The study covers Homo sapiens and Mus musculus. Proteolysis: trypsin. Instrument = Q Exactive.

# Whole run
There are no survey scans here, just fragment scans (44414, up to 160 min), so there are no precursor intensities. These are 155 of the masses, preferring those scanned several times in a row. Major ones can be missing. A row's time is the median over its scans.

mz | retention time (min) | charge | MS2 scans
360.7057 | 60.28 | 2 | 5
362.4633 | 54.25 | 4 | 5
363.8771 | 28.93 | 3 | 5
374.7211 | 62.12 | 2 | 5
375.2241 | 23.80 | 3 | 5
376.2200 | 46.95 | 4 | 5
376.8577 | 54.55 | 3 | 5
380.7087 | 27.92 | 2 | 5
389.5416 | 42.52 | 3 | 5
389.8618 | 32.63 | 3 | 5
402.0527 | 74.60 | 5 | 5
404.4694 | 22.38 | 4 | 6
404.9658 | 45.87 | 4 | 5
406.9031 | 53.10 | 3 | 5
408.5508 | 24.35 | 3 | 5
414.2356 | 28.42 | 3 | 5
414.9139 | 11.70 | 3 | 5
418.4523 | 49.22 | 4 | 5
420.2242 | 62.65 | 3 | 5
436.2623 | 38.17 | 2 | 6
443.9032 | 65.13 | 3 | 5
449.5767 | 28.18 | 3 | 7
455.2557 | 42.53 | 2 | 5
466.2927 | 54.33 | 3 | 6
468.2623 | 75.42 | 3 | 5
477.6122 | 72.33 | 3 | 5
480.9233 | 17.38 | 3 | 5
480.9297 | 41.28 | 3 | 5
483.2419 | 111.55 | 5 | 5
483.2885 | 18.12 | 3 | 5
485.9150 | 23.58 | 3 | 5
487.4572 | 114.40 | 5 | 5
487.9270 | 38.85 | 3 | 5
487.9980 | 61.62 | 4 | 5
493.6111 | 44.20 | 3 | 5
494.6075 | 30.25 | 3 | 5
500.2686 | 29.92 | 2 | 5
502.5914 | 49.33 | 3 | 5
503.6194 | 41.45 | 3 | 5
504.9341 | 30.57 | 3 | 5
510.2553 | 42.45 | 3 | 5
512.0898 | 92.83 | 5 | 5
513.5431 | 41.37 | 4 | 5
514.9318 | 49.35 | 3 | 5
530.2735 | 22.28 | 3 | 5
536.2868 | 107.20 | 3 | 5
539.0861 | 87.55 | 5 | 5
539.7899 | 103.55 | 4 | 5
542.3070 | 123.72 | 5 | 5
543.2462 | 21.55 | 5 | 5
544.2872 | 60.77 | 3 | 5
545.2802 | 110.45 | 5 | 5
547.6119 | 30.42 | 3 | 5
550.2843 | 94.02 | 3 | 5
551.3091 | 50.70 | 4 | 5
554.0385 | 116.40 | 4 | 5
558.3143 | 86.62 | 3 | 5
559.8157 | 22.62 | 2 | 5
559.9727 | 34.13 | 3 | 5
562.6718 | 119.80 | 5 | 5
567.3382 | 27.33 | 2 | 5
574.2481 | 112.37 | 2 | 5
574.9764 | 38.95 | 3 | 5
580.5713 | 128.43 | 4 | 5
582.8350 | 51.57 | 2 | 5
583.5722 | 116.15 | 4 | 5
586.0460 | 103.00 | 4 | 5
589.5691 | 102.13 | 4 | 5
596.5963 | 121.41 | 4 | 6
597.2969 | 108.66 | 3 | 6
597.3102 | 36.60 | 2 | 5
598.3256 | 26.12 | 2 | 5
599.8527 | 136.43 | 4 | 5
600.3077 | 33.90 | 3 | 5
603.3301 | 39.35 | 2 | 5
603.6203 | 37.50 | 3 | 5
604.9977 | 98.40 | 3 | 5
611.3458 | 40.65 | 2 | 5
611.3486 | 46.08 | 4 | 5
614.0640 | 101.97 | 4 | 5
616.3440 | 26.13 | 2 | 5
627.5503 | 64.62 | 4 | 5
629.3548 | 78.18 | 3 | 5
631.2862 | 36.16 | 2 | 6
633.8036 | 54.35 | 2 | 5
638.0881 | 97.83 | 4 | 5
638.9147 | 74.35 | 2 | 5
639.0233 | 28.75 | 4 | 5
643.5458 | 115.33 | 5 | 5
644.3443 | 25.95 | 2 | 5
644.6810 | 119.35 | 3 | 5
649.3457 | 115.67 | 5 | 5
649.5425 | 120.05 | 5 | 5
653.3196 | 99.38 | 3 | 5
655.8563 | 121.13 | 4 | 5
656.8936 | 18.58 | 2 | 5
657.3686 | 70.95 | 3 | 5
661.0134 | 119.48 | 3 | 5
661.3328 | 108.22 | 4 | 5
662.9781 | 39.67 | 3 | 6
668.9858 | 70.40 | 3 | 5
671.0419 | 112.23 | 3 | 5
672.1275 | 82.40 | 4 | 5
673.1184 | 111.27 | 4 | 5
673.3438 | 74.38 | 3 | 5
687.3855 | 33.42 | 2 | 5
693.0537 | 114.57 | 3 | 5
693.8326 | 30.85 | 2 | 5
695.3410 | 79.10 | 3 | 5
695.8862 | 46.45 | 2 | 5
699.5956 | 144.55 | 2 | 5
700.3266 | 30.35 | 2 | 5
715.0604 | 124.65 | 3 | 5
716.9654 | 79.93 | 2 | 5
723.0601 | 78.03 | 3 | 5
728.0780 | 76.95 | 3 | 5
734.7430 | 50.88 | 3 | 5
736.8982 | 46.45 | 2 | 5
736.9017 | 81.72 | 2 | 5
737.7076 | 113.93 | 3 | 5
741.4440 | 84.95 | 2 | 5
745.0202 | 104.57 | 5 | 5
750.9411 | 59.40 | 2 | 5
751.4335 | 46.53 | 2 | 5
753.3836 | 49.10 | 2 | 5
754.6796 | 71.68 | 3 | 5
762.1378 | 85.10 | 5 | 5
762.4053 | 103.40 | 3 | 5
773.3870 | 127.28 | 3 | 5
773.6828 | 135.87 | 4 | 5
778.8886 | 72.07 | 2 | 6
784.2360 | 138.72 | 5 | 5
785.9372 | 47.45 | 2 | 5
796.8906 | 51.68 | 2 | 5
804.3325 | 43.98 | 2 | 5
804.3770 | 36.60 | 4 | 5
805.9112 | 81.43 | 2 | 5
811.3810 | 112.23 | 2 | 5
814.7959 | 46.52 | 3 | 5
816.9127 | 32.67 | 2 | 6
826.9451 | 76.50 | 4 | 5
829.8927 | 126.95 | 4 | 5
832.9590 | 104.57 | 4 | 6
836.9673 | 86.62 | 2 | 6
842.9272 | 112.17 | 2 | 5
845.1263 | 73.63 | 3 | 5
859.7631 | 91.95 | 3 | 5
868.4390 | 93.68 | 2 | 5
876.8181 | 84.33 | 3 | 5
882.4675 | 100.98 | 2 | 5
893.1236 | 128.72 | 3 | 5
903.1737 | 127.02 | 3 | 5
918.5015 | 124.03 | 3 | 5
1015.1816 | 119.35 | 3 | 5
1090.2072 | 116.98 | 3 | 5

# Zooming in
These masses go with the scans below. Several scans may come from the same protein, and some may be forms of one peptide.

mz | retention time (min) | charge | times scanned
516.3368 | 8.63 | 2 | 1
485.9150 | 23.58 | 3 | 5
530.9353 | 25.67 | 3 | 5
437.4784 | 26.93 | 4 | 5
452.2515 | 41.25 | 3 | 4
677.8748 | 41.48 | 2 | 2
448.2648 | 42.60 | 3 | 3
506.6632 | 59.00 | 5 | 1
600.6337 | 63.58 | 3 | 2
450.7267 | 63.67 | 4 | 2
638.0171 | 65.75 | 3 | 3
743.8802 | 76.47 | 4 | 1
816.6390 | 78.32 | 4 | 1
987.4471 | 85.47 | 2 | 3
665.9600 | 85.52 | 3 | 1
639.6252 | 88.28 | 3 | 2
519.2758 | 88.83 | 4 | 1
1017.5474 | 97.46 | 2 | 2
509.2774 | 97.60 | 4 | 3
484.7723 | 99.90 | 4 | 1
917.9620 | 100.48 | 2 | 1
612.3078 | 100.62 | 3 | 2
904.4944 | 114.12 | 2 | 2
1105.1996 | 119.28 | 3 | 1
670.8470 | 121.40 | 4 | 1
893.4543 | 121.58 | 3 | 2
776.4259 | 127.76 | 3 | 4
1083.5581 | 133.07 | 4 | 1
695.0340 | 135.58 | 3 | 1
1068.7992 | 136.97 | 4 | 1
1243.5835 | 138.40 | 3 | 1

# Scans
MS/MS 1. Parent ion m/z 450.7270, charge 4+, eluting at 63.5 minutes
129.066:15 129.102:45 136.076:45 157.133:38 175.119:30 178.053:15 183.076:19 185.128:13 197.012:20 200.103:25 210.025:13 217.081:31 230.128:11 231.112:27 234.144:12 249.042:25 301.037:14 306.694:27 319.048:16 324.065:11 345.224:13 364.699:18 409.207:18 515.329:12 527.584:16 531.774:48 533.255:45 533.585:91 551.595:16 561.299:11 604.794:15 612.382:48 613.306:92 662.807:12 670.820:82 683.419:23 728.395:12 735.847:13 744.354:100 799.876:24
Interpreted peaks:
- y1 +R, 175.119
- y3 +VA, 345.224
- y5 +SE, 561.299
- y9(2+), 531.774
- y10(2+) +Y, 613.306
- y10(3+), 409.207
- y11(2+) +D, 670.820
- y12(2+) +F, 744.354
- b2 +LA, 185.128
- y10-NH3(2+), 604.794
- y12-NH3(2+), 735.847
- y13-NH3(2+), 799.876
- a2, 157.133
- int(AQ), 200.103
- int(SE), 217.081
- immonium Y, 136.076
Sequence: LAQFDYGRKC[Carbamidomethyl]SEVAR
How sure: 0.99
From: ATPase family AAA domain-containing protein 3A (ATAD3A, Q9NVI7) (or a close relative)

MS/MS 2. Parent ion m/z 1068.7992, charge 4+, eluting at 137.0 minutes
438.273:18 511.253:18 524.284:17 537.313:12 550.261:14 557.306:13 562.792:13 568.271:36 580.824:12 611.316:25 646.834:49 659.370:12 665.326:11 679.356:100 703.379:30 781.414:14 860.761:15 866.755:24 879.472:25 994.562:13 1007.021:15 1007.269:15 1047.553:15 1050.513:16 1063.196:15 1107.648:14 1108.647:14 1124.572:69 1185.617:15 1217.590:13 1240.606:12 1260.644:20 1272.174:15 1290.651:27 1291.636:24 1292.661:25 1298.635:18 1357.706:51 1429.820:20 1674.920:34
Interpreted peaks: no assignments
Sequence: no peptide assigned

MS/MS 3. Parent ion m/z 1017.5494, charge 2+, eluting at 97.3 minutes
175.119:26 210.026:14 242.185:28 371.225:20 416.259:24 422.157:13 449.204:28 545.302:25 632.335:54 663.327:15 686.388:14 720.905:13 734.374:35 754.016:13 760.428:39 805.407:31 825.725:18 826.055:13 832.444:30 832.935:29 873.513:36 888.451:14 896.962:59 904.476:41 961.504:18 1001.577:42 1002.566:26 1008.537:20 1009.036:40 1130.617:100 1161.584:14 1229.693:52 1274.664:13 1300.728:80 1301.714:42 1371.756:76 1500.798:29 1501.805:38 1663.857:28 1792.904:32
Interpreted peaks:
- y1 +R, 175.119
- y3 +QI, 416.259
- y4 +E, 545.302
- y5 +S, 632.335
- y6 +K, 760.428
- y7 +L, 873.513
- y8 +Q, 1001.577
- y9 +E, 1130.617
- y10 +V, 1229.693
- y11 +A, 1300.728
- y12 +A, 1371.756
- y12(2+), 686.388
- y13 +E, 1500.798
- y14 +Y, 1663.857
- y14(2+), 832.444
- y15 +E, 1792.904
- y15(2+), 896.962
- b2 +LK, 242.185
- b3 +E, 371.225
- b5 +YE, 663.327
- b6 +A, 734.374
- b7 +A, 805.407
- b8 +V, 904.476
- b10 +EQ, 1161.584
- b11 +L, 1274.664
- y15-NH3(2+), 888.451
- parent-H2O(2+), 1008.537
- parent-NH3(2+), 1009.036
- int(EYE), 422.157
- y13 M+1, 1501.805
Sequence: LKEYEAAVEQLKSEQIR
How sure: 0.99
From: ATPase family AAA domain-containing protein 3A (ATAD3A, Q9NVI7) (or a close relative)

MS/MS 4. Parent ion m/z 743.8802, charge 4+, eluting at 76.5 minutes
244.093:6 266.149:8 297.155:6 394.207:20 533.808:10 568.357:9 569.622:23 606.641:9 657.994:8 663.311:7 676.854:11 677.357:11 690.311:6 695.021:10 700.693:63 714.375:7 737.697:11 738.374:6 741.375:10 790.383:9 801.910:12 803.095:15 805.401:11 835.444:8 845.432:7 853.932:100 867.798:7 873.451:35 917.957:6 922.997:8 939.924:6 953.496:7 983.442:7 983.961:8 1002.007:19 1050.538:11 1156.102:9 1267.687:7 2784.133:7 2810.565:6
Interpreted peaks:
- y5, 568.357
- y10(2+), 533.808
- y14(2+), 676.854
- y15(2+) +E, 741.375
- y17(2+) +GA, 805.401
- y18(2+) +P, 853.932
- y18(3+), 569.622
- y19(2+) +Q, 917.957
- y20(2+) +A, 953.496
- y21(2+) +P, 1002.007
- y22(2+) +P, 1050.538
- y22(3+), 700.693
- y23(3+) +L, 738.374
- y25(3+) +PP, 803.095
- y26(3+) +P, 835.444
- y27(3+) +P, 867.798
- b3 +GEG, 244.093
- b8, 663.311
- b10 +PL, 873.451
- y18-NH3(2+), 845.432
- int(PPA), 266.149
- int(PAQ), 297.155
- int(PPAQ), 394.207
- y14(2+) M+1, 677.357
Sequence: GEGAGPPPPLPPAQPGAEGGGDRGLGDRPAPK
How sure: 0.99
From: ATPase family AAA domain-containing protein 3A (ATAD3A, Q9NVI7) (or a close relative)

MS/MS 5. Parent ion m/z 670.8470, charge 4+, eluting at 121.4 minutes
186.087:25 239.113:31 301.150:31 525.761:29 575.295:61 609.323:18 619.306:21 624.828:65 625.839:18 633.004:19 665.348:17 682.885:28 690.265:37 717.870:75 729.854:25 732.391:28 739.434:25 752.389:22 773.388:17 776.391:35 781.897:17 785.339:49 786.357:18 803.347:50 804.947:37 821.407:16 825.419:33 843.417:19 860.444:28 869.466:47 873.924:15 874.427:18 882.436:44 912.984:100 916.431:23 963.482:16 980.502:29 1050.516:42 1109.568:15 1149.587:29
Interpreted peaks:
- y5, 619.306
- y6 +L, 732.391
- y7 +Q, 860.444
- b7, 776.391
- y5-H2O(2+), 301.150
- y7-NH3, 843.417
- y20-H2O(2+), 1149.587
- b12-H2O(2+), 665.348
- b13-H2O(2+), 729.854
Sequence: YAKDALNLAQMQEQTLQLEQQSK picked at isotope +2
How sure: 0.60
From: ATPase family AAA domain-containing protein 3A (ATAD3A, Q9NVI7), if the peptide is right

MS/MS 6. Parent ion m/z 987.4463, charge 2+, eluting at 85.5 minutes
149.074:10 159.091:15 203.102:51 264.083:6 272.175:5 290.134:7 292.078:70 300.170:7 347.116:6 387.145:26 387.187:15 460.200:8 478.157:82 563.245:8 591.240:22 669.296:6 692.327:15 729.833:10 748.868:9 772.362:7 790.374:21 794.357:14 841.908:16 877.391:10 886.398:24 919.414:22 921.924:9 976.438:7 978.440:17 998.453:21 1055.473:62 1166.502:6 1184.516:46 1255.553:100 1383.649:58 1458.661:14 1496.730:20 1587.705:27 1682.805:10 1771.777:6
Interpreted peaks:
- y2 +PS, 203.102
- y3 +S, 290.134
- y4 +P, 387.187
- y10, 998.453
- y11 +G, 1055.473
- y12 +E, 1184.516
- y13 +A, 1255.553
- y14 +K, 1383.649
- y14(2+), 692.327
- y15 +L, 1496.730
- y15(2+), 748.868
- y16 +W, 1682.805
- y16(2+), 841.908
- y17(2+) +C[Carbamidomethyl], 921.924
- b2 +MC[Carbamidomethyl], 292.078
- b3 +W, 478.157
- b4 +L, 591.240
- b6 +KA, 790.374
- b7 +E, 919.414
- b8 +G, 976.438
- b13, 1458.661
- b13(2+), 729.833
- b14 +E, 1587.705
- b14(2+), 794.357
- b16 +PS, 1771.777
- b16(2+), 886.398
- y12-H2O, 1166.502
- b6-H2O, 772.362
- b16-H2O(2+), 877.391
- a2, 264.083
- a4, 563.245
- parent-H2O(2+), 978.440
- int(WL-CO), 272.175
- int(WL), 300.170
- int(C[Carbamidomethyl]W), 347.116
- int(C[Carbamidomethyl]WL), 460.200
- immonium W, 159.091
Sequence: MC[Carbamidomethyl]WLKAEGPGRGDEPSPS
How sure: 0.99
From: ATPase family AAA domain-containing protein 3A (ATAD3A, Q9NVI7)

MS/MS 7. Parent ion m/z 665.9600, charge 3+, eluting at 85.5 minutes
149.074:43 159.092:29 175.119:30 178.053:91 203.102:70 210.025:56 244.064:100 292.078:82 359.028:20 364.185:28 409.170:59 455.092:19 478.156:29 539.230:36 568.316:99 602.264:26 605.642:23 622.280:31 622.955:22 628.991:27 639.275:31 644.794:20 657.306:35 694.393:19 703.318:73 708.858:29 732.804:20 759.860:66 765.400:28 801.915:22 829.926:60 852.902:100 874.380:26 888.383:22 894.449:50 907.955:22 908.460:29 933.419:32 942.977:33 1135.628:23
Interpreted peaks:
- y2 +PS, 203.102
- y11(2+), 539.230
- y13(2+) +AE, 639.275
- y14(2+) +K, 703.318
- y15(2+) +L, 759.860
- y16(2+) +W, 852.902
- y17(3+) +C[Carbamidomethyl], 622.280
- b2 +MC[Carbamidomethyl], 292.078
- b3 +W, 478.156
- b16-H2O(2+), 888.383
- immonium W, 159.092
Sequence: MC[Carbamidomethyl]WLKAEGPGRGDEPSPS with a sodium ion in place of a proton (+21.982 Da); the site is not settled
How sure: 0.40
From: ATPase family AAA domain-containing protein 3A (ATAD3A, Q9NVI7), if the peptide is right

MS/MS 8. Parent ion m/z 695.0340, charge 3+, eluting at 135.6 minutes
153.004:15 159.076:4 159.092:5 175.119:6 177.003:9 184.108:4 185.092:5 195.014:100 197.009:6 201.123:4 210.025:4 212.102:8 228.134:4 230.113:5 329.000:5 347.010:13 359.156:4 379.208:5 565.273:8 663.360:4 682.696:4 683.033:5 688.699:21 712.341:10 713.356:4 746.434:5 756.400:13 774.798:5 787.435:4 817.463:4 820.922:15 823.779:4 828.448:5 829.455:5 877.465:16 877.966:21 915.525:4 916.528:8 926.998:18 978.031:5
Interpreted peaks:
- y1 +R, 175.119
- y3 +GF, 379.208
- y5 +GE, 565.273
- y6 +F, 712.341
- y14(2+), 756.400
- y15(2+) +E, 820.922
- y16(2+) +L, 877.465
- y17(2+) +V, 926.998
- b2 +QT, 230.113
- b2-H2O, 212.102
- parent-H2O(3+), 688.699
- y16(2+) M+1, 877.966
Sequence: QTVLESIRTAGTLFGEGFR picked at isotope +1
How sure: 0.90
From: ATPase family AAA domain-containing protein 3A (ATAD3A, Q9NVI7) (or a close relative)

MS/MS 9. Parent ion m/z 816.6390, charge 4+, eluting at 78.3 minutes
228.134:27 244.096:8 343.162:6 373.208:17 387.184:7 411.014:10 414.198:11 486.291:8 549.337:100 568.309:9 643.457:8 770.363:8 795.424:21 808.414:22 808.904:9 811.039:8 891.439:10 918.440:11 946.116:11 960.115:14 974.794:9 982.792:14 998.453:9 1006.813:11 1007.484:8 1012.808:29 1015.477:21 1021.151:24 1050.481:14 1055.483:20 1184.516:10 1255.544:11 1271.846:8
Relative to scan 6, the neutral mass is about 1289.65 Da heavier. Shared peaks include that scan's y4, y10, y11, y12 and y13.
Interpreted peaks:
- y4, 387.184
- y10, 998.453
- y11 +G, 1055.483
- y12 +E, 1184.516
- y13 +A, 1255.544
- y27(3+), 1012.808
- b2 +VQ, 228.134
- b3 +D, 343.162
- b4 +A, 414.198
- b27(3+), 1021.151
Sequence: VQDAVQQHQQKMC[Carbamidomethyl]WLKAEGPGRGDEPSPS
How sure: 0.90
From: ATPase family AAA domain-containing protein 3A (ATAD3A, Q9NVI7)

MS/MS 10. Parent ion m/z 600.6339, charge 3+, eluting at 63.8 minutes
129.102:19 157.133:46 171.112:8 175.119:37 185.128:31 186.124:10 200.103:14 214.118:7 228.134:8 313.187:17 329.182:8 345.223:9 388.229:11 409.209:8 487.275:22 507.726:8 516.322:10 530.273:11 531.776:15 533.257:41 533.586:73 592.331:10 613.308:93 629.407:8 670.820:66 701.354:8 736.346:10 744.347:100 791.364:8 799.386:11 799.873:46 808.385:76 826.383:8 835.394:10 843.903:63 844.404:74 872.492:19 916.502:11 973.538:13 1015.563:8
The same neutral mass as scan 1, in a different charge state and at about the same time. The peaks in common include scan 1's b2, y1, y3, y9(2+), y10(2+) and y11(2+).
Interpreted peaks:
- y1 +R, 175.119
- y3 +VA, 345.223
- y9(2+), 531.776
- y10(2+) +Y, 613.308
- y11(2+) +D, 670.820
- y13(2+) +QF, 808.385
- y14(2+) +A, 843.903
- b2 +LA, 185.128
- b3 +Q, 313.187
- y13-H2O(2+), 799.386
- y13-NH3(2+), 799.873
- y14-NH3(2+), 835.394
- a2, 157.133
- int(VA), 171.112
- int(AQ), 200.103
- y14(2+) M+1, 844.404
Sequence: LAQFDYGRKC[Carbamidomethyl]SEVAR
How sure: 0.99
From: ATPase family AAA domain-containing protein 3A (ATAD3A, Q9NVI7) (or a close relative)
Apparently also in the isolation window: GGLTQDLKAAAR, 2+, precursor 600.84. Ions: b3 228.134, b4 329.182, y4 388.229, y5 516.322, y6 629.407, y8 872.492, y9 973.538

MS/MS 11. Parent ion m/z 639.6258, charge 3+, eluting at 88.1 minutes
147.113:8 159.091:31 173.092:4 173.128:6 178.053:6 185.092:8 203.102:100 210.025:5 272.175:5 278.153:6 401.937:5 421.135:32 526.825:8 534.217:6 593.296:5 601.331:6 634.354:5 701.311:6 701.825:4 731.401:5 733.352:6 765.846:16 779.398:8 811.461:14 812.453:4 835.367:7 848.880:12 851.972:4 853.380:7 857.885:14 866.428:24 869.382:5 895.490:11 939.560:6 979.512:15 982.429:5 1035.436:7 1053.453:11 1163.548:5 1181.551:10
Compared with scan 6, the neutral mass is about 57.02 Da lighter. Shared peaks include scan 6's y2. Moved by the same mass, divided by the ion's charge: scan 6's b3 to 421.135, b4 to 534.217, b6 to 733.352, b14(2+) to 765.846, b16(2+) to 857.885.
Interpreted peaks:
- y2 +PS, 203.102
- b3 +MCW, 421.135
- b4 +L, 534.217
- b6 +KA, 733.352
- b14(2+), 765.846
- b16(2+) +PS, 857.885
- y2-H2O, 185.092
- b16-H2O(2+), 848.880
- immonium W, 159.091
Sequence: MCWLKAEGPGRGDEPSPS
How sure: 0.90
From: ATPase family AAA domain-containing protein 3A (ATAD3A, Q9NVI7)

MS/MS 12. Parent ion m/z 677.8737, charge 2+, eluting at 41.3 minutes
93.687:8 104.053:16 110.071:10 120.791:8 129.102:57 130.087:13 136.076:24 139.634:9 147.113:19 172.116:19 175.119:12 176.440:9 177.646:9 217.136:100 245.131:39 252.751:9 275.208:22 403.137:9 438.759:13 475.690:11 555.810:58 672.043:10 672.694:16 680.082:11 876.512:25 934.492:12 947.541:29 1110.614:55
Interpreted peaks:
- y1 +K, 147.113
- y2 +K, 275.208
- y8, 876.512
- y8(2+), 438.759
- y9 +A, 947.541
- y10 +Y, 1110.614
- y10(2+), 555.810
- b2 +MI, 245.131
- y1-H2O, 129.102
- y1-NH3, 130.087
- a2, 217.136
- immonium M, 104.053
- immonium Y, 136.076
Sequence: MIYASSKDAIKK
How sure: 0.90
From: Cofilin-1 (CFL1, P23528) (or a close relative)

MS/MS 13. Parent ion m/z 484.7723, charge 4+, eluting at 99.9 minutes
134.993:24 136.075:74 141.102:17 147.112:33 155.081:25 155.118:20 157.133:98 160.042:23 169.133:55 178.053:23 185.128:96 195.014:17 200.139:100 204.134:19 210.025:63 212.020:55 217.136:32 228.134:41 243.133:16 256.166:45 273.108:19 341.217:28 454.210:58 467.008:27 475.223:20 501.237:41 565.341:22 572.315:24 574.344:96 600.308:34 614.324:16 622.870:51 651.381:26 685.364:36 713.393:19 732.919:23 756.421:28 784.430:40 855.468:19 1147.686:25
Interpreted peaks:
- y1 +K, 147.112
- y11, 1147.686
- y11(2+), 574.344
- y12(2+) +P, 622.870
- y13(2+) +G, 651.381
- y14(2+) +Y, 732.919
- b2 +NI, 228.134
- b3 +L, 341.217
- y11-H2O(2+), 565.341
- a2, 200.139
- immonium Y, 136.075
Sequence: NILMYGPPGTGKTLFAKK
How sure: 0.90
From: ATPase family AAA domain-containing protein 3A (ATAD3A, Q9NVI7)

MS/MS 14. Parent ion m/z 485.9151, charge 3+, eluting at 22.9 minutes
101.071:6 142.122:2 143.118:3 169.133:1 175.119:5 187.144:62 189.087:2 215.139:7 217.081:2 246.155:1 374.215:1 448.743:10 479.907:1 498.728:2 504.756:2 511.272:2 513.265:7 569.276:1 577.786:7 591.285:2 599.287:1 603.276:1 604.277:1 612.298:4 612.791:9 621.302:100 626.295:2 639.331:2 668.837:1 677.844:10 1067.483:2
Interpreted peaks:
- y1 +R, 175.119
- y2 +A, 246.155
- y3 +Q, 374.215
- y4 +H, 511.272
- y5 +Q, 639.331
- y7(2+) +TR, 448.743
- y8(2+) +E, 513.265
- y9(2+) +E, 577.786
- y10(2+) +S, 621.302
- y11(2+) +L, 677.844
- b2 +TL, 215.139
- y8-NH3(2+), 504.756
- y9-NH3(2+), 569.276
- y10-H2O(2+), 612.298
- y10-NH3(2+), 612.791
- y11-H2O(2+), 668.837
- a2, 187.144
- parent-H2O(3+), 479.907
- int(SE-CO), 189.087
- int(SE), 217.081
- immonium Q, 101.071
Sequence: TLSEETRQHQAR
How sure: 0.99
From: ATPase family AAA domain-containing protein 3A (ATAD3A, Q9NVI7) (or a close relative)

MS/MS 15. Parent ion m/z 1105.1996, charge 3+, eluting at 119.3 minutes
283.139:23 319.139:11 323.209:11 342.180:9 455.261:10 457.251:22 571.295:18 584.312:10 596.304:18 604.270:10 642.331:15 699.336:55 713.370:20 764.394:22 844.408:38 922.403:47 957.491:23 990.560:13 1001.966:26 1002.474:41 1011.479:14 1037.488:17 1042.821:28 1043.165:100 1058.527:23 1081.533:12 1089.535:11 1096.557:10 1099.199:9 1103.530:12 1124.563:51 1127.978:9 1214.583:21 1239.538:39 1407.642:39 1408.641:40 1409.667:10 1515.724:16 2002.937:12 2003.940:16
Interpreted peaks: no assignments
Sequence: no confident match

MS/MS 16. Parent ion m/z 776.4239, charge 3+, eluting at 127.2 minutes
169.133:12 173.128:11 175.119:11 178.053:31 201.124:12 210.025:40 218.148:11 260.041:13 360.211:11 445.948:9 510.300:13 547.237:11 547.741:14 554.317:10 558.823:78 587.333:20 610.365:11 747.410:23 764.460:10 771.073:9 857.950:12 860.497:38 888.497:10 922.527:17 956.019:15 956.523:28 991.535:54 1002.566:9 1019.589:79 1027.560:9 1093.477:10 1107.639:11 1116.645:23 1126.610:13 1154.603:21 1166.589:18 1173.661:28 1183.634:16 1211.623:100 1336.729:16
Interpreted peaks:
- y2 +AK, 218.148
- y7, 764.460
- y9 +GT, 922.527
- y10 +P, 1019.589
- y10(2+), 510.300
- y11 +P, 1116.645
- y11(2+), 558.823
- y12 +G, 1173.661
- y12(2+), 587.333
- y13 +Y, 1336.729
- b2 +SL, 201.124
- b6, 747.410
- b7 +L, 860.497
- b8 +M, 991.535
- b9 +Y, 1154.603
- b10 +G, 1211.623
- y10-NH3, 1002.566
- a2, 173.128
- a9, 1126.610
- a10, 1183.634
Sequence: SLYRNILMYGPPGTGKTLFAK
How sure: 0.99
From: ATPase family AAA domain-containing protein 3A (ATAD3A, Q9NVI7)

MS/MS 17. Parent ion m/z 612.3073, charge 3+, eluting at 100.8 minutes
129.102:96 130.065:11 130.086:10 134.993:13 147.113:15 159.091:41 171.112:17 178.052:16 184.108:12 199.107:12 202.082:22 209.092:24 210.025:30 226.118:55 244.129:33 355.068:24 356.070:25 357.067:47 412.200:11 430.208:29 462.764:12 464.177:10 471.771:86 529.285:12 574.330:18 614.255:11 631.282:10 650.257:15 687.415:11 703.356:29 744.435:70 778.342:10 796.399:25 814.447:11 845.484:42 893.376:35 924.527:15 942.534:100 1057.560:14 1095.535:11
Interpreted peaks:
- y1 +K, 147.113
- y5, 574.330
- y6 +L, 687.415
- y7 +G, 744.435
- y8 +T, 845.484
- y9 +P, 942.534
- y9(2+), 471.771
- y10 +D, 1057.560
- y10(2+), 529.285
- y13(2+) +SNF, 703.356
- y14(2+) +W, 796.399
- b2 +DK, 244.129
- b3 +W, 430.208
- b5 +SN, 631.282
- b7 +FD, 893.376
- y1-H2O, 129.102
- y1-NH3, 130.086
- y9-H2O, 924.527
- y9-H2O(2+), 462.764
- b2-H2O, 226.118
- b3-H2O, 412.200
- b5-NH3, 614.255
- int(GL), 171.112
- int(PT), 199.107
- int(SN), 202.082
- int(SNFD), 464.177
- immonium W, 159.091
Sequence: DKWSNFDPTGLERAAK
How sure: 0.99
From: ATPase family AAA domain-containing protein 3A (ATAD3A, Q9NVI7) (or a close relative)

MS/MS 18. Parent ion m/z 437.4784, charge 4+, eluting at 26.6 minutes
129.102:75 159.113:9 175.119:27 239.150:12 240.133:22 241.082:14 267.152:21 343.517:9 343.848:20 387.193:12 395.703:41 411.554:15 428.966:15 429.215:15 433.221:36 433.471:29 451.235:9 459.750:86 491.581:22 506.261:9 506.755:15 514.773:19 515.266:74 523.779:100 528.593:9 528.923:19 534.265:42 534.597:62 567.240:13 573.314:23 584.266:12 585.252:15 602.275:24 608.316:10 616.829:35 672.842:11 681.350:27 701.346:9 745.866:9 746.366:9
Interpreted peaks:
- y1 +R, 175.119
- y4(2+) +AMR, 267.152
- y6(2+) +QE, 395.703
- y7(2+) +K, 459.750
- y8(2+) +Q, 523.779
- y9(2+) +V, 573.314
- y10(2+) +S, 616.829
- y10(3+), 411.554
- y11(2+) +E, 681.350
- y12(2+) +E, 745.866
- b5, 602.275
- b6 +V, 701.346
- b11(3+), 429.215
- y6-NH3(2+), 387.193
- y7-NH3(2+), 451.235
- y8-H2O(2+), 514.773
- y8-NH3(2+), 515.266
- y10-NH3(2+), 608.316
- y11-NH3(2+), 672.842
- b2-H2O, 239.150
- b2-NH3, 240.133
- b5-H2O, 584.266
- b5-NH3, 585.252
- parent-NH3(4+), 433.221
- parent-NH3(4+) M+1, 433.471
- y12(2+) M+1, 746.366
Sequence: KQEESVQKQEAMRR
How sure: 0.99
From: ATPase family AAA domain-containing protein 3A (ATAD3A, Q9NVI7) (or a close relative)

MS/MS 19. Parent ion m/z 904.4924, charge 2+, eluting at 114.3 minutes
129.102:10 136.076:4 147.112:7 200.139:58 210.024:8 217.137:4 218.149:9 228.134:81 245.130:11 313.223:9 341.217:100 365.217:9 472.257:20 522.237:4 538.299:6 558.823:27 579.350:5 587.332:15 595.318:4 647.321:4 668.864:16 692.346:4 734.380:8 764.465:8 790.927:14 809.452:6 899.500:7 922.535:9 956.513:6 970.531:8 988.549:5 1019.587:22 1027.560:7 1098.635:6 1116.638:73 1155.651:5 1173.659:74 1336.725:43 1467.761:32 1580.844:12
Against scan 13, this peptide measures about 128.09 Da lighter. Shared peaks include that scan's b2, b3 and y1. Moved by the same mass, divided by the ion's charge: scan 13's y11 to 1019.587 (y10 here), y12(2+) to 558.823 (y11(2+) here), y13(2+) to 587.332 (y12(2+) here), y14(2+) to 668.864 (y13(2+) here).
Interpreted peaks:
- y1 +K, 147.112
- y2 +A, 218.149
- y3 +F, 365.217
- y5 +TL, 579.350
- y7 +GK, 764.465
- y9 +GT, 922.535
- y10 +P, 1019.587
- y11 +P, 1116.638
- y11(2+), 558.823
- y12 +G, 1173.659
- y12(2+), 587.332
- y13 +Y, 1336.725
- y13(2+), 668.864
- y14 +M, 1467.761
- y14(2+), 734.380
- y15 +L, 1580.844
- y15(2+), 790.927
- b2 +NI, 228.134
- b3 +L, 341.217
- b4 +M, 472.257
- b6 +YG, 692.346
- y1-H2O, 129.102
- y11-H2O, 1098.635
- y12-H2O, 1155.651
- a2, 200.139
- a3, 313.223
- int(LM-CO), 217.137
- int(LM), 245.130
- int(PPGTGK), 538.299
- immonium Y, 136.076
Sequence: NILMYGPPGTGKTLFAK
How sure: 0.99
From: ATPase family AAA domain-containing protein 3A (ATAD3A, Q9NVI7)

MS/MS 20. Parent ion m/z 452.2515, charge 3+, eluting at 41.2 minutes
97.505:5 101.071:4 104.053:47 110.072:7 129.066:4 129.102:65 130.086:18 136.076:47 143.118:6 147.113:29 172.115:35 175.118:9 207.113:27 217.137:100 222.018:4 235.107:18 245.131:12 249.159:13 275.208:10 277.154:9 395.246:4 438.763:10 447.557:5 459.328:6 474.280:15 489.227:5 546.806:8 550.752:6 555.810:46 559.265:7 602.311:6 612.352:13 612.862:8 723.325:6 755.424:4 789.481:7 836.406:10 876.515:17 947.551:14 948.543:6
The same neutral mass as scan 12, in a different charge state and at about the same time. The peaks in common include that scan's b2, y1, y2, y8, y8(2+), y9 and y10(2+).
Interpreted peaks:
- y1 +K, 147.113
- y2 +K, 275.208
- y4 +AI, 459.328
- y7 +SKD, 789.481
- y7(2+), 395.246
- y8 +S, 876.515
- y8(2+), 438.763
- y9 +A, 947.551
- y9(2+), 474.280
- y10(2+) +Y, 555.810
- y11(2+) +I, 612.352
- b2 +MI, 245.131
- y1-H2O, 129.102
- y1-NH3, 130.086
- y10-H2O(2+), 546.806
- a2, 217.137
- int(YA-CO), 207.113
- int(YA), 235.107
- int(IY-CO), 249.159
- int(IY), 277.154
- immonium M, 104.053
- immonium Y, 136.076
Sequence: MIYASSKDAIKK
How sure: 0.99
From: Cofilin-1 (CFL1, P23528) (or a close relative)

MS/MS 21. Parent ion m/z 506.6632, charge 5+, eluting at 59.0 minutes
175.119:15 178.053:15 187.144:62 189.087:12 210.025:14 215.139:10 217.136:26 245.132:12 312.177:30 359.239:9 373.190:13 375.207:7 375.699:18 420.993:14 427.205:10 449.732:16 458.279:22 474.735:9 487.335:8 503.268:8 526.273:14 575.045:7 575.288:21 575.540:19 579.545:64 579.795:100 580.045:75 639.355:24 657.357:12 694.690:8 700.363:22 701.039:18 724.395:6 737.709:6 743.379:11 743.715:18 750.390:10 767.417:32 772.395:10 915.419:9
Interpreted peaks:
- y1 +R, 175.119
- y3 +LA, 359.239
- y4 +K, 487.335
- y12(2+), 724.395
- y16(3+), 657.357
- y17(3+) +E, 700.363
- y18(3+) +E, 743.379
- y19(3+) +S, 772.395
- b2 +TL, 215.139
- a2, 187.144
- parent-NH3(5+), 503.268
- y18(3+) M+1, 743.715
Sequence: TLSEETRQHQARAQYQDKLAR
How sure: 0.90
From: ATPase family AAA domain-containing protein 3A (ATAD3A, Q9NVI7) (or a close relative)

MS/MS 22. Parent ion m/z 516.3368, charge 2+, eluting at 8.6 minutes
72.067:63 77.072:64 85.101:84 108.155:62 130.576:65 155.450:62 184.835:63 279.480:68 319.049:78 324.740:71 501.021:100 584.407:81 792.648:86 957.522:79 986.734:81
Interpreted peaks:
- y5, 584.407
Sequence: TKFAKVPLK
How sure: 0.30
From: Ribosomal biogenesis protein LAS1L (LAS1L, Q9Y4W2), if the peptide is right

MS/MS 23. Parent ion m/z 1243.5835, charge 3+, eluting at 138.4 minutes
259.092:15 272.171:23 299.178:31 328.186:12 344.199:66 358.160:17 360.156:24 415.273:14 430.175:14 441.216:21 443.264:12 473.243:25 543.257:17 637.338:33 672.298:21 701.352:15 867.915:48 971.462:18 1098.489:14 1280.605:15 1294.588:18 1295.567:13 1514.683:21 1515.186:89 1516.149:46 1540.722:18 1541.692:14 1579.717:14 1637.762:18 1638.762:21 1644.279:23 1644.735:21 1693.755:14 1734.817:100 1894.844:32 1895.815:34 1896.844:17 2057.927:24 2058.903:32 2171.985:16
Interpreted peaks:
- y3 +YMK, 441.216
- y5 +PV, 637.338
- y10, 1280.605
- y12 +PY, 1540.722
- y13 +P, 1637.762
- y14 +P, 1734.817
- y14(2+), 867.915
- y16 +GC, 1894.844
- y17 +Y, 2057.927
- y25(2+), 1514.683
- b3 +VLM, 344.199
- b4 +V, 443.264
- b6 +EE, 701.352
- b28(2+), 1644.735
- b13-NH3, 1541.692
- b19-NH3, 2171.985
- a4, 415.273
- int(EE), 259.092
- int(VEE), 358.160
- int(MVE), 360.156
- int(PSMN), 430.175
- int(LMVE), 473.243
- int(NLEW), 543.257
- int(PSMNLE), 672.298
- y13 M+1, 1638.762
Sequence: VLMVEEPSMNLEWLYGCPPPYHTFEEPVYMK
How sure: 0.90
From: Cytochrome c oxidase subunit 1 (MT-CO1, P00395)

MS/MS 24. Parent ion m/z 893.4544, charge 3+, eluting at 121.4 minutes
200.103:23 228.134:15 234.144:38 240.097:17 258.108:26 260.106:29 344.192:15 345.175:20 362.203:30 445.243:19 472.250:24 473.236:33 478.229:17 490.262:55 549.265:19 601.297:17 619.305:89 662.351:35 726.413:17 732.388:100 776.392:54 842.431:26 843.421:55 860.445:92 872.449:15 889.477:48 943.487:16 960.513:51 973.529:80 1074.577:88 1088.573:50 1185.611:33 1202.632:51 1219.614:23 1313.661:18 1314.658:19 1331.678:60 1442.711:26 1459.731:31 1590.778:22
Interpreted peaks:
- y2 +SK, 234.144
- y3 +Q, 362.203
- y4 +Q, 490.262
- y5 +E, 619.305
- y6 +L, 732.388
- y7 +Q, 860.445
- y8 +L, 973.529
- y9 +T, 1074.577
- y10 +Q, 1202.632
- y11 +E, 1331.678
- y12 +Q, 1459.731
- y13 +M, 1590.778
- b4, 478.229
- b5 +A, 549.265
- b6 +L, 662.351
- b7 +N, 776.392
- b8 +L, 889.477
- b8(2+), 445.243
- b9 +A, 960.513
- b10 +Q, 1088.573
- b11 +M, 1219.614
- y3-H2O, 344.192
- y3-NH3, 345.175
- y4-H2O, 472.250
- y4-NH3, 473.236
- y5-H2O, 601.297
- y7-H2O, 842.431
- y7-NH3, 843.421
- y10-NH3, 1185.611
- y11-H2O, 1313.661
- y11-NH3, 1314.658
- y12-NH3, 1442.711
- b8-NH3, 872.449
- b9-NH3, 943.487
- int(AQ), 200.103
- int(LN), 228.134
- int(QE-H2O), 240.097
- int(QE), 258.108
- int(QM), 260.106
Sequence: YAKDALNLAQMQEQTLQLEQQSK
How sure: 0.99
From: ATPase family AAA domain-containing protein 3A (ATAD3A, Q9NVI7)

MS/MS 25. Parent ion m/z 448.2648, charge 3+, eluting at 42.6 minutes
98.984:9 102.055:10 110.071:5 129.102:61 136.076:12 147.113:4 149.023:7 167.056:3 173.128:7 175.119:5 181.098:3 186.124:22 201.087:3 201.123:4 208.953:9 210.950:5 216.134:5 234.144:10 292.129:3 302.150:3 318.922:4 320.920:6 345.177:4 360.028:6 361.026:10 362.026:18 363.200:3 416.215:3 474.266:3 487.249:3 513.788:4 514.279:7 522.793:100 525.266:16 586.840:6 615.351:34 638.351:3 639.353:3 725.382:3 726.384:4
Interpreted peaks:
- y1 +R, 175.119
- y3 +TS, 363.200
- y8(2+), 474.266
- y9(2+) +P, 522.793
- y10(2+) +K, 586.840
- y11(2+) +G, 615.351
- y9-H2O(2+), 513.788
- y9-NH3(2+), 514.279
- immonium E, 102.055
Sequence: LGKPSLVRETSR
How sure: 0.99
From: ATPase family AAA domain-containing protein 3A (ATAD3A, Q9NVI7) (or a close relative)
Apparently also in the isolation window: SKAEAESLYQSK, 3+, precursor 447.56. Ions: y1 147.113, b2 216.134, y2 234.144, b4 416.215, b5 487.249, y4 525.266, y5 638.351, y6 725.382

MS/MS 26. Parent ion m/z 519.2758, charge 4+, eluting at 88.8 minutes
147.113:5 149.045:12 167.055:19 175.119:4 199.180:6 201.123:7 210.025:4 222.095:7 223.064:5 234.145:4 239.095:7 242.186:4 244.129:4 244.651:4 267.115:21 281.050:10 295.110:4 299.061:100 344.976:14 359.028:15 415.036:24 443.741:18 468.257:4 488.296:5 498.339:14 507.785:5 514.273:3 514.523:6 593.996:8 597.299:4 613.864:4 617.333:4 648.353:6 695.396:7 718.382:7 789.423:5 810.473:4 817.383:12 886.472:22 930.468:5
Interpreted peaks:
- y1 +R, 175.119
- y4 +GKQ, 488.296
- y4(2+), 244.651
- y5 +E, 617.333
- y6 +T, 718.382
- y7 +A, 789.423
- y8 +P, 886.472
- y8(2+), 443.741
- y9(2+) +K, 507.785
- y11(2+) +VL, 613.864
- y12(2+) +Y, 695.396
- y15(3+) +FDK, 593.996
- y16(3+) +Y, 648.353
- b2 +MY, 295.110
- a2, 267.115
Sequence: MYFDKYVLKPATEGKQR
How sure: 0.99
From: ATPase family AAA domain-containing protein 3A (ATAD3A, Q9NVI7)

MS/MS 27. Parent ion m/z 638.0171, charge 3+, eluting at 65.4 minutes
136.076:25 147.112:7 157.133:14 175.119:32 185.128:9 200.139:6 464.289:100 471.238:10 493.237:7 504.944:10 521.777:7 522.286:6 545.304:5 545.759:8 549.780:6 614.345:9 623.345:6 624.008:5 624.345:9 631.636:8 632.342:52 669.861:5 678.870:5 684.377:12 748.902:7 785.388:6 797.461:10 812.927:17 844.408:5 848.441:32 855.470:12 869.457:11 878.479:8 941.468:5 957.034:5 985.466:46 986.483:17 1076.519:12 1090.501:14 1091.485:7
Interpreted peaks:
- y1 +R, 175.119
- y4 +EQI, 545.304
- y7(2+) +IIR, 464.289
- y10(2+) +NAD, 614.345
- y11(2+) +E, 678.870
- b2 +AK, 200.139
- b9, 985.466
- b9(2+), 493.237
- b10(2+) +I, 549.780
- b12(2+) +IR, 684.377
- b13(2+) +E, 748.902
- b14(2+) +Q, 812.927
- b15(2+) +I, 869.457
- y6-NH3, 797.461
- y11-H2O(2+), 669.861
- y14-NH3(2+), 848.441
- parent-NH3(3+), 632.342
Sequence: AKAERENADIIREQIR
How sure: 0.99
From: ATPase family AAA domain-containing protein 3A (ATAD3A, Q9NVI7) (or a close relative)

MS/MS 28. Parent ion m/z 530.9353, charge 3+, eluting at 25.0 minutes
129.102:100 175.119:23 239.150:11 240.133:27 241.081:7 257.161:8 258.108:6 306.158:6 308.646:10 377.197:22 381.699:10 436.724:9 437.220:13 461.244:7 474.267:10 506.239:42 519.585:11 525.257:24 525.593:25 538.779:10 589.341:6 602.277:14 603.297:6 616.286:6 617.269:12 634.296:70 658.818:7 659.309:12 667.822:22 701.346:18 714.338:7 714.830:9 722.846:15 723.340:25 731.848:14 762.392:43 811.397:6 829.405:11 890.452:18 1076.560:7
Relative to scan 18, the neutral mass is about 156.10 Da lighter. The peaks in common include scan 18's b5, b6 and y1. Shifted by that mass, divided by the ion's charge: scan 18's y7(2+) to 381.699 (y6(2+) here), y10(2+) to 538.779 (y9(2+) here), y11(2+) to 603.297 (y10(2+) here), y12(2+) to 667.822 (y11(2+) here).
Interpreted peaks:
- y1 +R, 175.119
- y2 +M, 306.158
- y3 +A, 377.197
- y4 +E, 506.239
- y5 +Q, 634.296
- y6 +K, 762.392
- y6(2+), 381.699
- y7 +Q, 890.452
- y9 +SV, 1076.560
- y9(2+), 538.779
- y10(2+) +E, 603.297
- y11(2+) +E, 667.822
- y12(2+) +Q, 731.848
- b2 +KQ, 257.161
- b5 +EES, 602.277
- b6 +V, 701.346
- b7 +Q, 829.405
- y5-H2O, 616.286
- y5-NH3, 617.269
- y5-H2O(2+), 308.646
- y7-H2O(2+), 436.724
- y7-NH3(2+), 437.220
- y11-H2O(2+), 658.818
- y11-NH3(2+), 659.309
- y12-H2O(2+), 722.846
- y12-NH3(2+), 723.340
- b2-H2O, 239.150
- b2-NH3, 240.133
- b7-H2O, 811.397
- parent-NH3(3+), 525.257
- int(QE), 258.108
- parent-NH3(3+) M+1, 525.593
Sequence: KQEESVQKQEAMR
How sure: 0.99
From: ATPase family AAA domain-containing protein 3A (ATAD3A, Q9NVI7) (or a close relative)

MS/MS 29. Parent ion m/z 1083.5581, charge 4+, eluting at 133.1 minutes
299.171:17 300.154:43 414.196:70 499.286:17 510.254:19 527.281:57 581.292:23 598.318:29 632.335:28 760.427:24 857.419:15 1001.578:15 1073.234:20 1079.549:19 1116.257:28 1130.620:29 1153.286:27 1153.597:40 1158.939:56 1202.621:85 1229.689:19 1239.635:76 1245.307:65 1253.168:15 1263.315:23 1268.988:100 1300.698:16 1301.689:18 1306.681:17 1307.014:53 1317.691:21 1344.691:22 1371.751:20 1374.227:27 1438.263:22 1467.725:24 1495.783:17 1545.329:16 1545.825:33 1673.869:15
Against scan 3, the neutral mass is about 2297.12 Da heavier. Shared peaks include that scan's y5, y6, y8, y9, y10 and y12.
Interpreted peaks:
- y5, 632.335
- y6 +K, 760.427
- y8 +QL, 1001.578
- y9 +E, 1130.620
- y10 +V, 1229.689
- y12 +AA, 1371.751
- y21(2+), 1253.168
- y22(2+) +E, 1317.691
- y23(2+) +L, 1374.227
- y24(2+) +Q, 1438.263
- y26(2+) +TL, 1545.329
- y27(3+) +Q, 1073.234
- y28(2+) +E, 1673.869
- y28(3+), 1116.257
- y29(3+) +Q, 1158.939
- y30(3+) +M, 1202.621
- y31(3+) +Q, 1245.307
- y32(3+) +A, 1268.988
- y33(3+) +L, 1306.681
- y34(3+) +N, 1344.691
- b3 +DAL, 300.154
- b4 +N, 414.196
- b5 +L, 527.281
- b6 +A, 598.318
- b8 +QM, 857.419
- b5-NH3, 510.254
- b6-NH3, 581.292
- a5, 499.286
- int(ALN), 299.171
- y33(3+) M+1, 1307.014
- y26(2+) M+1, 1545.825
Sequence: DALNLAQMQEQTLQLEQQSKLKEYEAAVEQLKSEQIR
How sure: 0.99
From: ATPase family AAA domain-containing protein 3A (ATAD3A, Q9NVI7)

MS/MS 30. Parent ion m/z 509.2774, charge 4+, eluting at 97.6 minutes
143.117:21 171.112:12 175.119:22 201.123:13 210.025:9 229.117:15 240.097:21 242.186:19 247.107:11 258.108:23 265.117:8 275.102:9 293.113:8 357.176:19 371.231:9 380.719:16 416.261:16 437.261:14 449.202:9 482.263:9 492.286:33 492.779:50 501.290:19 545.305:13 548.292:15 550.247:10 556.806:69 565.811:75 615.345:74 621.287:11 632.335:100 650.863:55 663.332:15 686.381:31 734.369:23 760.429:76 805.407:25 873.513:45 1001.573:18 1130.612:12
Same neutral mass as scan 3, at another charge and at about the same time. The peaks in common include that scan's y3, y4, y5, y6, y7, y8, y9 and y12(2+).
Interpreted peaks:
- y1 +R, 175.119
- y3 +QI, 416.261
- y4 +E, 545.305
- y5 +S, 632.335
- y6 +K, 760.429
- y6(2+), 380.719
- y7 +L, 873.513
- y7(2+), 437.261
- y8 +Q, 1001.573
- y8(2+), 501.290
- y9 +E, 1130.612
- y9(2+), 565.811
- y10(2+) +V, 615.345
- y11(2+) +A, 650.863
- y12(2+) +A, 686.381
- b2 +LK, 242.186
- b3 +E, 371.231
- b5 +YE, 663.332
- b6 +A, 734.369
- b7 +A, 805.407
- y8-H2O(2+), 492.286
- y8-NH3(2+), 492.779
- y9-H2O(2+), 556.806
- int(AV-CO), 143.117
- int(AV), 171.112
- int(VE-CO), 201.123
- int(VE), 229.117
- int(EQ-H2O), 240.097
- int(EQ), 258.108
- int(EY-CO), 265.117
- int(EY-H2O), 275.102
- int(EY), 293.113
- int(VEQ), 357.176
- int(KEYE), 550.247
Sequence: LKEYEAAVEQLKSEQIR
How sure: 0.99
From: ATPase family AAA domain-containing protein 3A (ATAD3A, Q9NVI7) (or a close relative)

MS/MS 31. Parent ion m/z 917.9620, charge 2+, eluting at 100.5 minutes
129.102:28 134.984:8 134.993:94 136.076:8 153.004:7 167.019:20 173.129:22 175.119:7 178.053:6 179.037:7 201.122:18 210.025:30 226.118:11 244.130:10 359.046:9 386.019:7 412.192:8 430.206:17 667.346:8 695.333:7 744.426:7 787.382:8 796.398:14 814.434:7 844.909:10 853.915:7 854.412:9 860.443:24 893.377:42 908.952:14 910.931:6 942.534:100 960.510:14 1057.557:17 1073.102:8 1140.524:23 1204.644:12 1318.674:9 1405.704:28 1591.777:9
Same neutral mass as scan 17, in a different charge state and at about the same time. Shared peaks include that scan's b2, b3, b7, y7, y9, y10 and y14(2+).
Interpreted peaks:
- y7, 744.426
- y9 +PT, 942.534
- y10 +D, 1057.557
- y11 +F, 1204.644
- y12 +N, 1318.674
- y13 +S, 1405.704
- y14 +W, 1591.777
- y14(2+), 796.398
- y15(2+) +K, 860.443
- b2 +DK, 244.130
- b3 +W, 430.206
- b7, 893.377
- b15(2+), 844.909
- y1-H2O, 129.102
- y2-NH3, 201.122
- y14-H2O(2+), 787.382
- b2-H2O, 226.118
- b3-H2O, 412.192
- parent-H2O(2+), 908.952
Sequence: DKWSNFDPTGLERAAK
How sure: 0.99
From: ATPase family AAA domain-containing protein 3A (ATAD3A, Q9NVI7) (or a close relative)

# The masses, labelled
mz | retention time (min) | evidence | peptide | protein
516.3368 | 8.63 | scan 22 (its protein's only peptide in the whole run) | TKFAKVPLK (only a guess) | LAS1L, if the peptide is right (rests on one peptide)
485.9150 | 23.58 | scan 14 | TLSEETRQHQAR | ATAD3A (or a close relative)
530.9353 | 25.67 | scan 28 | KQEESVQKQEAMR | ATAD3A (or a close relative)
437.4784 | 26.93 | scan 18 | KQEESVQKQEAMRR | ATAD3A (or a close relative)
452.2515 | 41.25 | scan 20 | MIYASSKDAIKK | CFL1 (or a close relative)
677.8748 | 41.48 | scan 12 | MIYASSKDAIKK | CFL1 (or a close relative)
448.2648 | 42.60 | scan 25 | LGKPSLVRETSR | ATAD3A (or a close relative)
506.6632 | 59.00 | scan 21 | TLSEETRQHQARAQYQDKLAR | ATAD3A (or a close relative)
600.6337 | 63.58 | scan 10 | LAQFDYGRKC[Carbamidomethyl]SEVAR | ATAD3A (or a close relative)
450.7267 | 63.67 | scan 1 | LAQFDYGRKC[Carbamidomethyl]SEVAR | ATAD3A (or a close relative)
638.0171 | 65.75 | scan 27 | AKAERENADIIREQIR | ATAD3A (or a close relative)
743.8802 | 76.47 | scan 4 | GEGAGPPPPLPPAQPGAEGGGDRGLGDRPAPK | ATAD3A (or a close relative)
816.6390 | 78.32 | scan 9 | VQDAVQQHQQKMC[Carbamidomethyl]WLKAEGPGRGDEPSPS | ATAD3A
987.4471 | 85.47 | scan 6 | MC[Carbamidomethyl]WLKAEGPGRGDEPSPS | ATAD3A
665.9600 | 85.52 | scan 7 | MC[Carbamidomethyl]WLKAEGPGRGDEPSPS and a sodium ion in place of a proton (+21.982 Da), position not fixed by the fragments (only a guess) | ATAD3A, if the peptide is right
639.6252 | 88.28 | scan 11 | MCWLKAEGPGRGDEPSPS | ATAD3A
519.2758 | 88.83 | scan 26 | MYFDKYVLKPATEGKQR | ATAD3A
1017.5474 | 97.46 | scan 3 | LKEYEAAVEQLKSEQIR | ATAD3A (or a close relative)
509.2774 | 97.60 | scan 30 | LKEYEAAVEQLKSEQIR | ATAD3A (or a close relative)
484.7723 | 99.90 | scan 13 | NILMYGPPGTGKTLFAKK | ATAD3A
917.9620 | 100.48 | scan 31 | DKWSNFDPTGLERAAK | ATAD3A (or a close relative)
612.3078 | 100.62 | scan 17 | DKWSNFDPTGLERAAK | ATAD3A (or a close relative)
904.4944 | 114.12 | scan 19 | NILMYGPPGTGKTLFAK | ATAD3A
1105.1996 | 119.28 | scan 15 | unknown | -
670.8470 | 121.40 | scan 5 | YAKDALNLAQMQEQTLQLEQQSK picked at isotope +2 (uncertain) | ATAD3A, if the peptide is right
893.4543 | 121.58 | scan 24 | YAKDALNLAQMQEQTLQLEQQSK | ATAD3A
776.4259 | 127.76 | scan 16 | SLYRNILMYGPPGTGKTLFAK | ATAD3A
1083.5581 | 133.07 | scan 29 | DALNLAQMQEQTLQLEQQSKLKEYEAAVEQLKSEQIR | ATAD3A
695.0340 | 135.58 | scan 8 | QTVLESIRTAGTLFGEGFR picked at isotope +1 | ATAD3A (or a close relative)
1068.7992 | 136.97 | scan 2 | unknown | -
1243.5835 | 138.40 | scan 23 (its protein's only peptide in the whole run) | VLMVEEPSMNLEWLYGCPPPYHTFEEPVYMK | MT-CO1 (rests on one peptide)

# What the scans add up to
- Scans 1, 3, 4, 6, 8, 9, 10, 11, 13, 14, 16, 17, 18, 19, 21, 24, 25, 26, 27, 28, 29, 30 and 31: 19 peptides of ATPase family AAA domain-containing protein 3A (ATAD3A, Q9NVI7). These scans cover residues 13-60, 70-109, 118-138, 158-171, 197-212, 220-238, 279-290, 343-364, 487-503, 506-520 and 558-586 of its 586 residues. 11 of the peptides could also come from a close relative. Scans 5 and 7 may belong here too.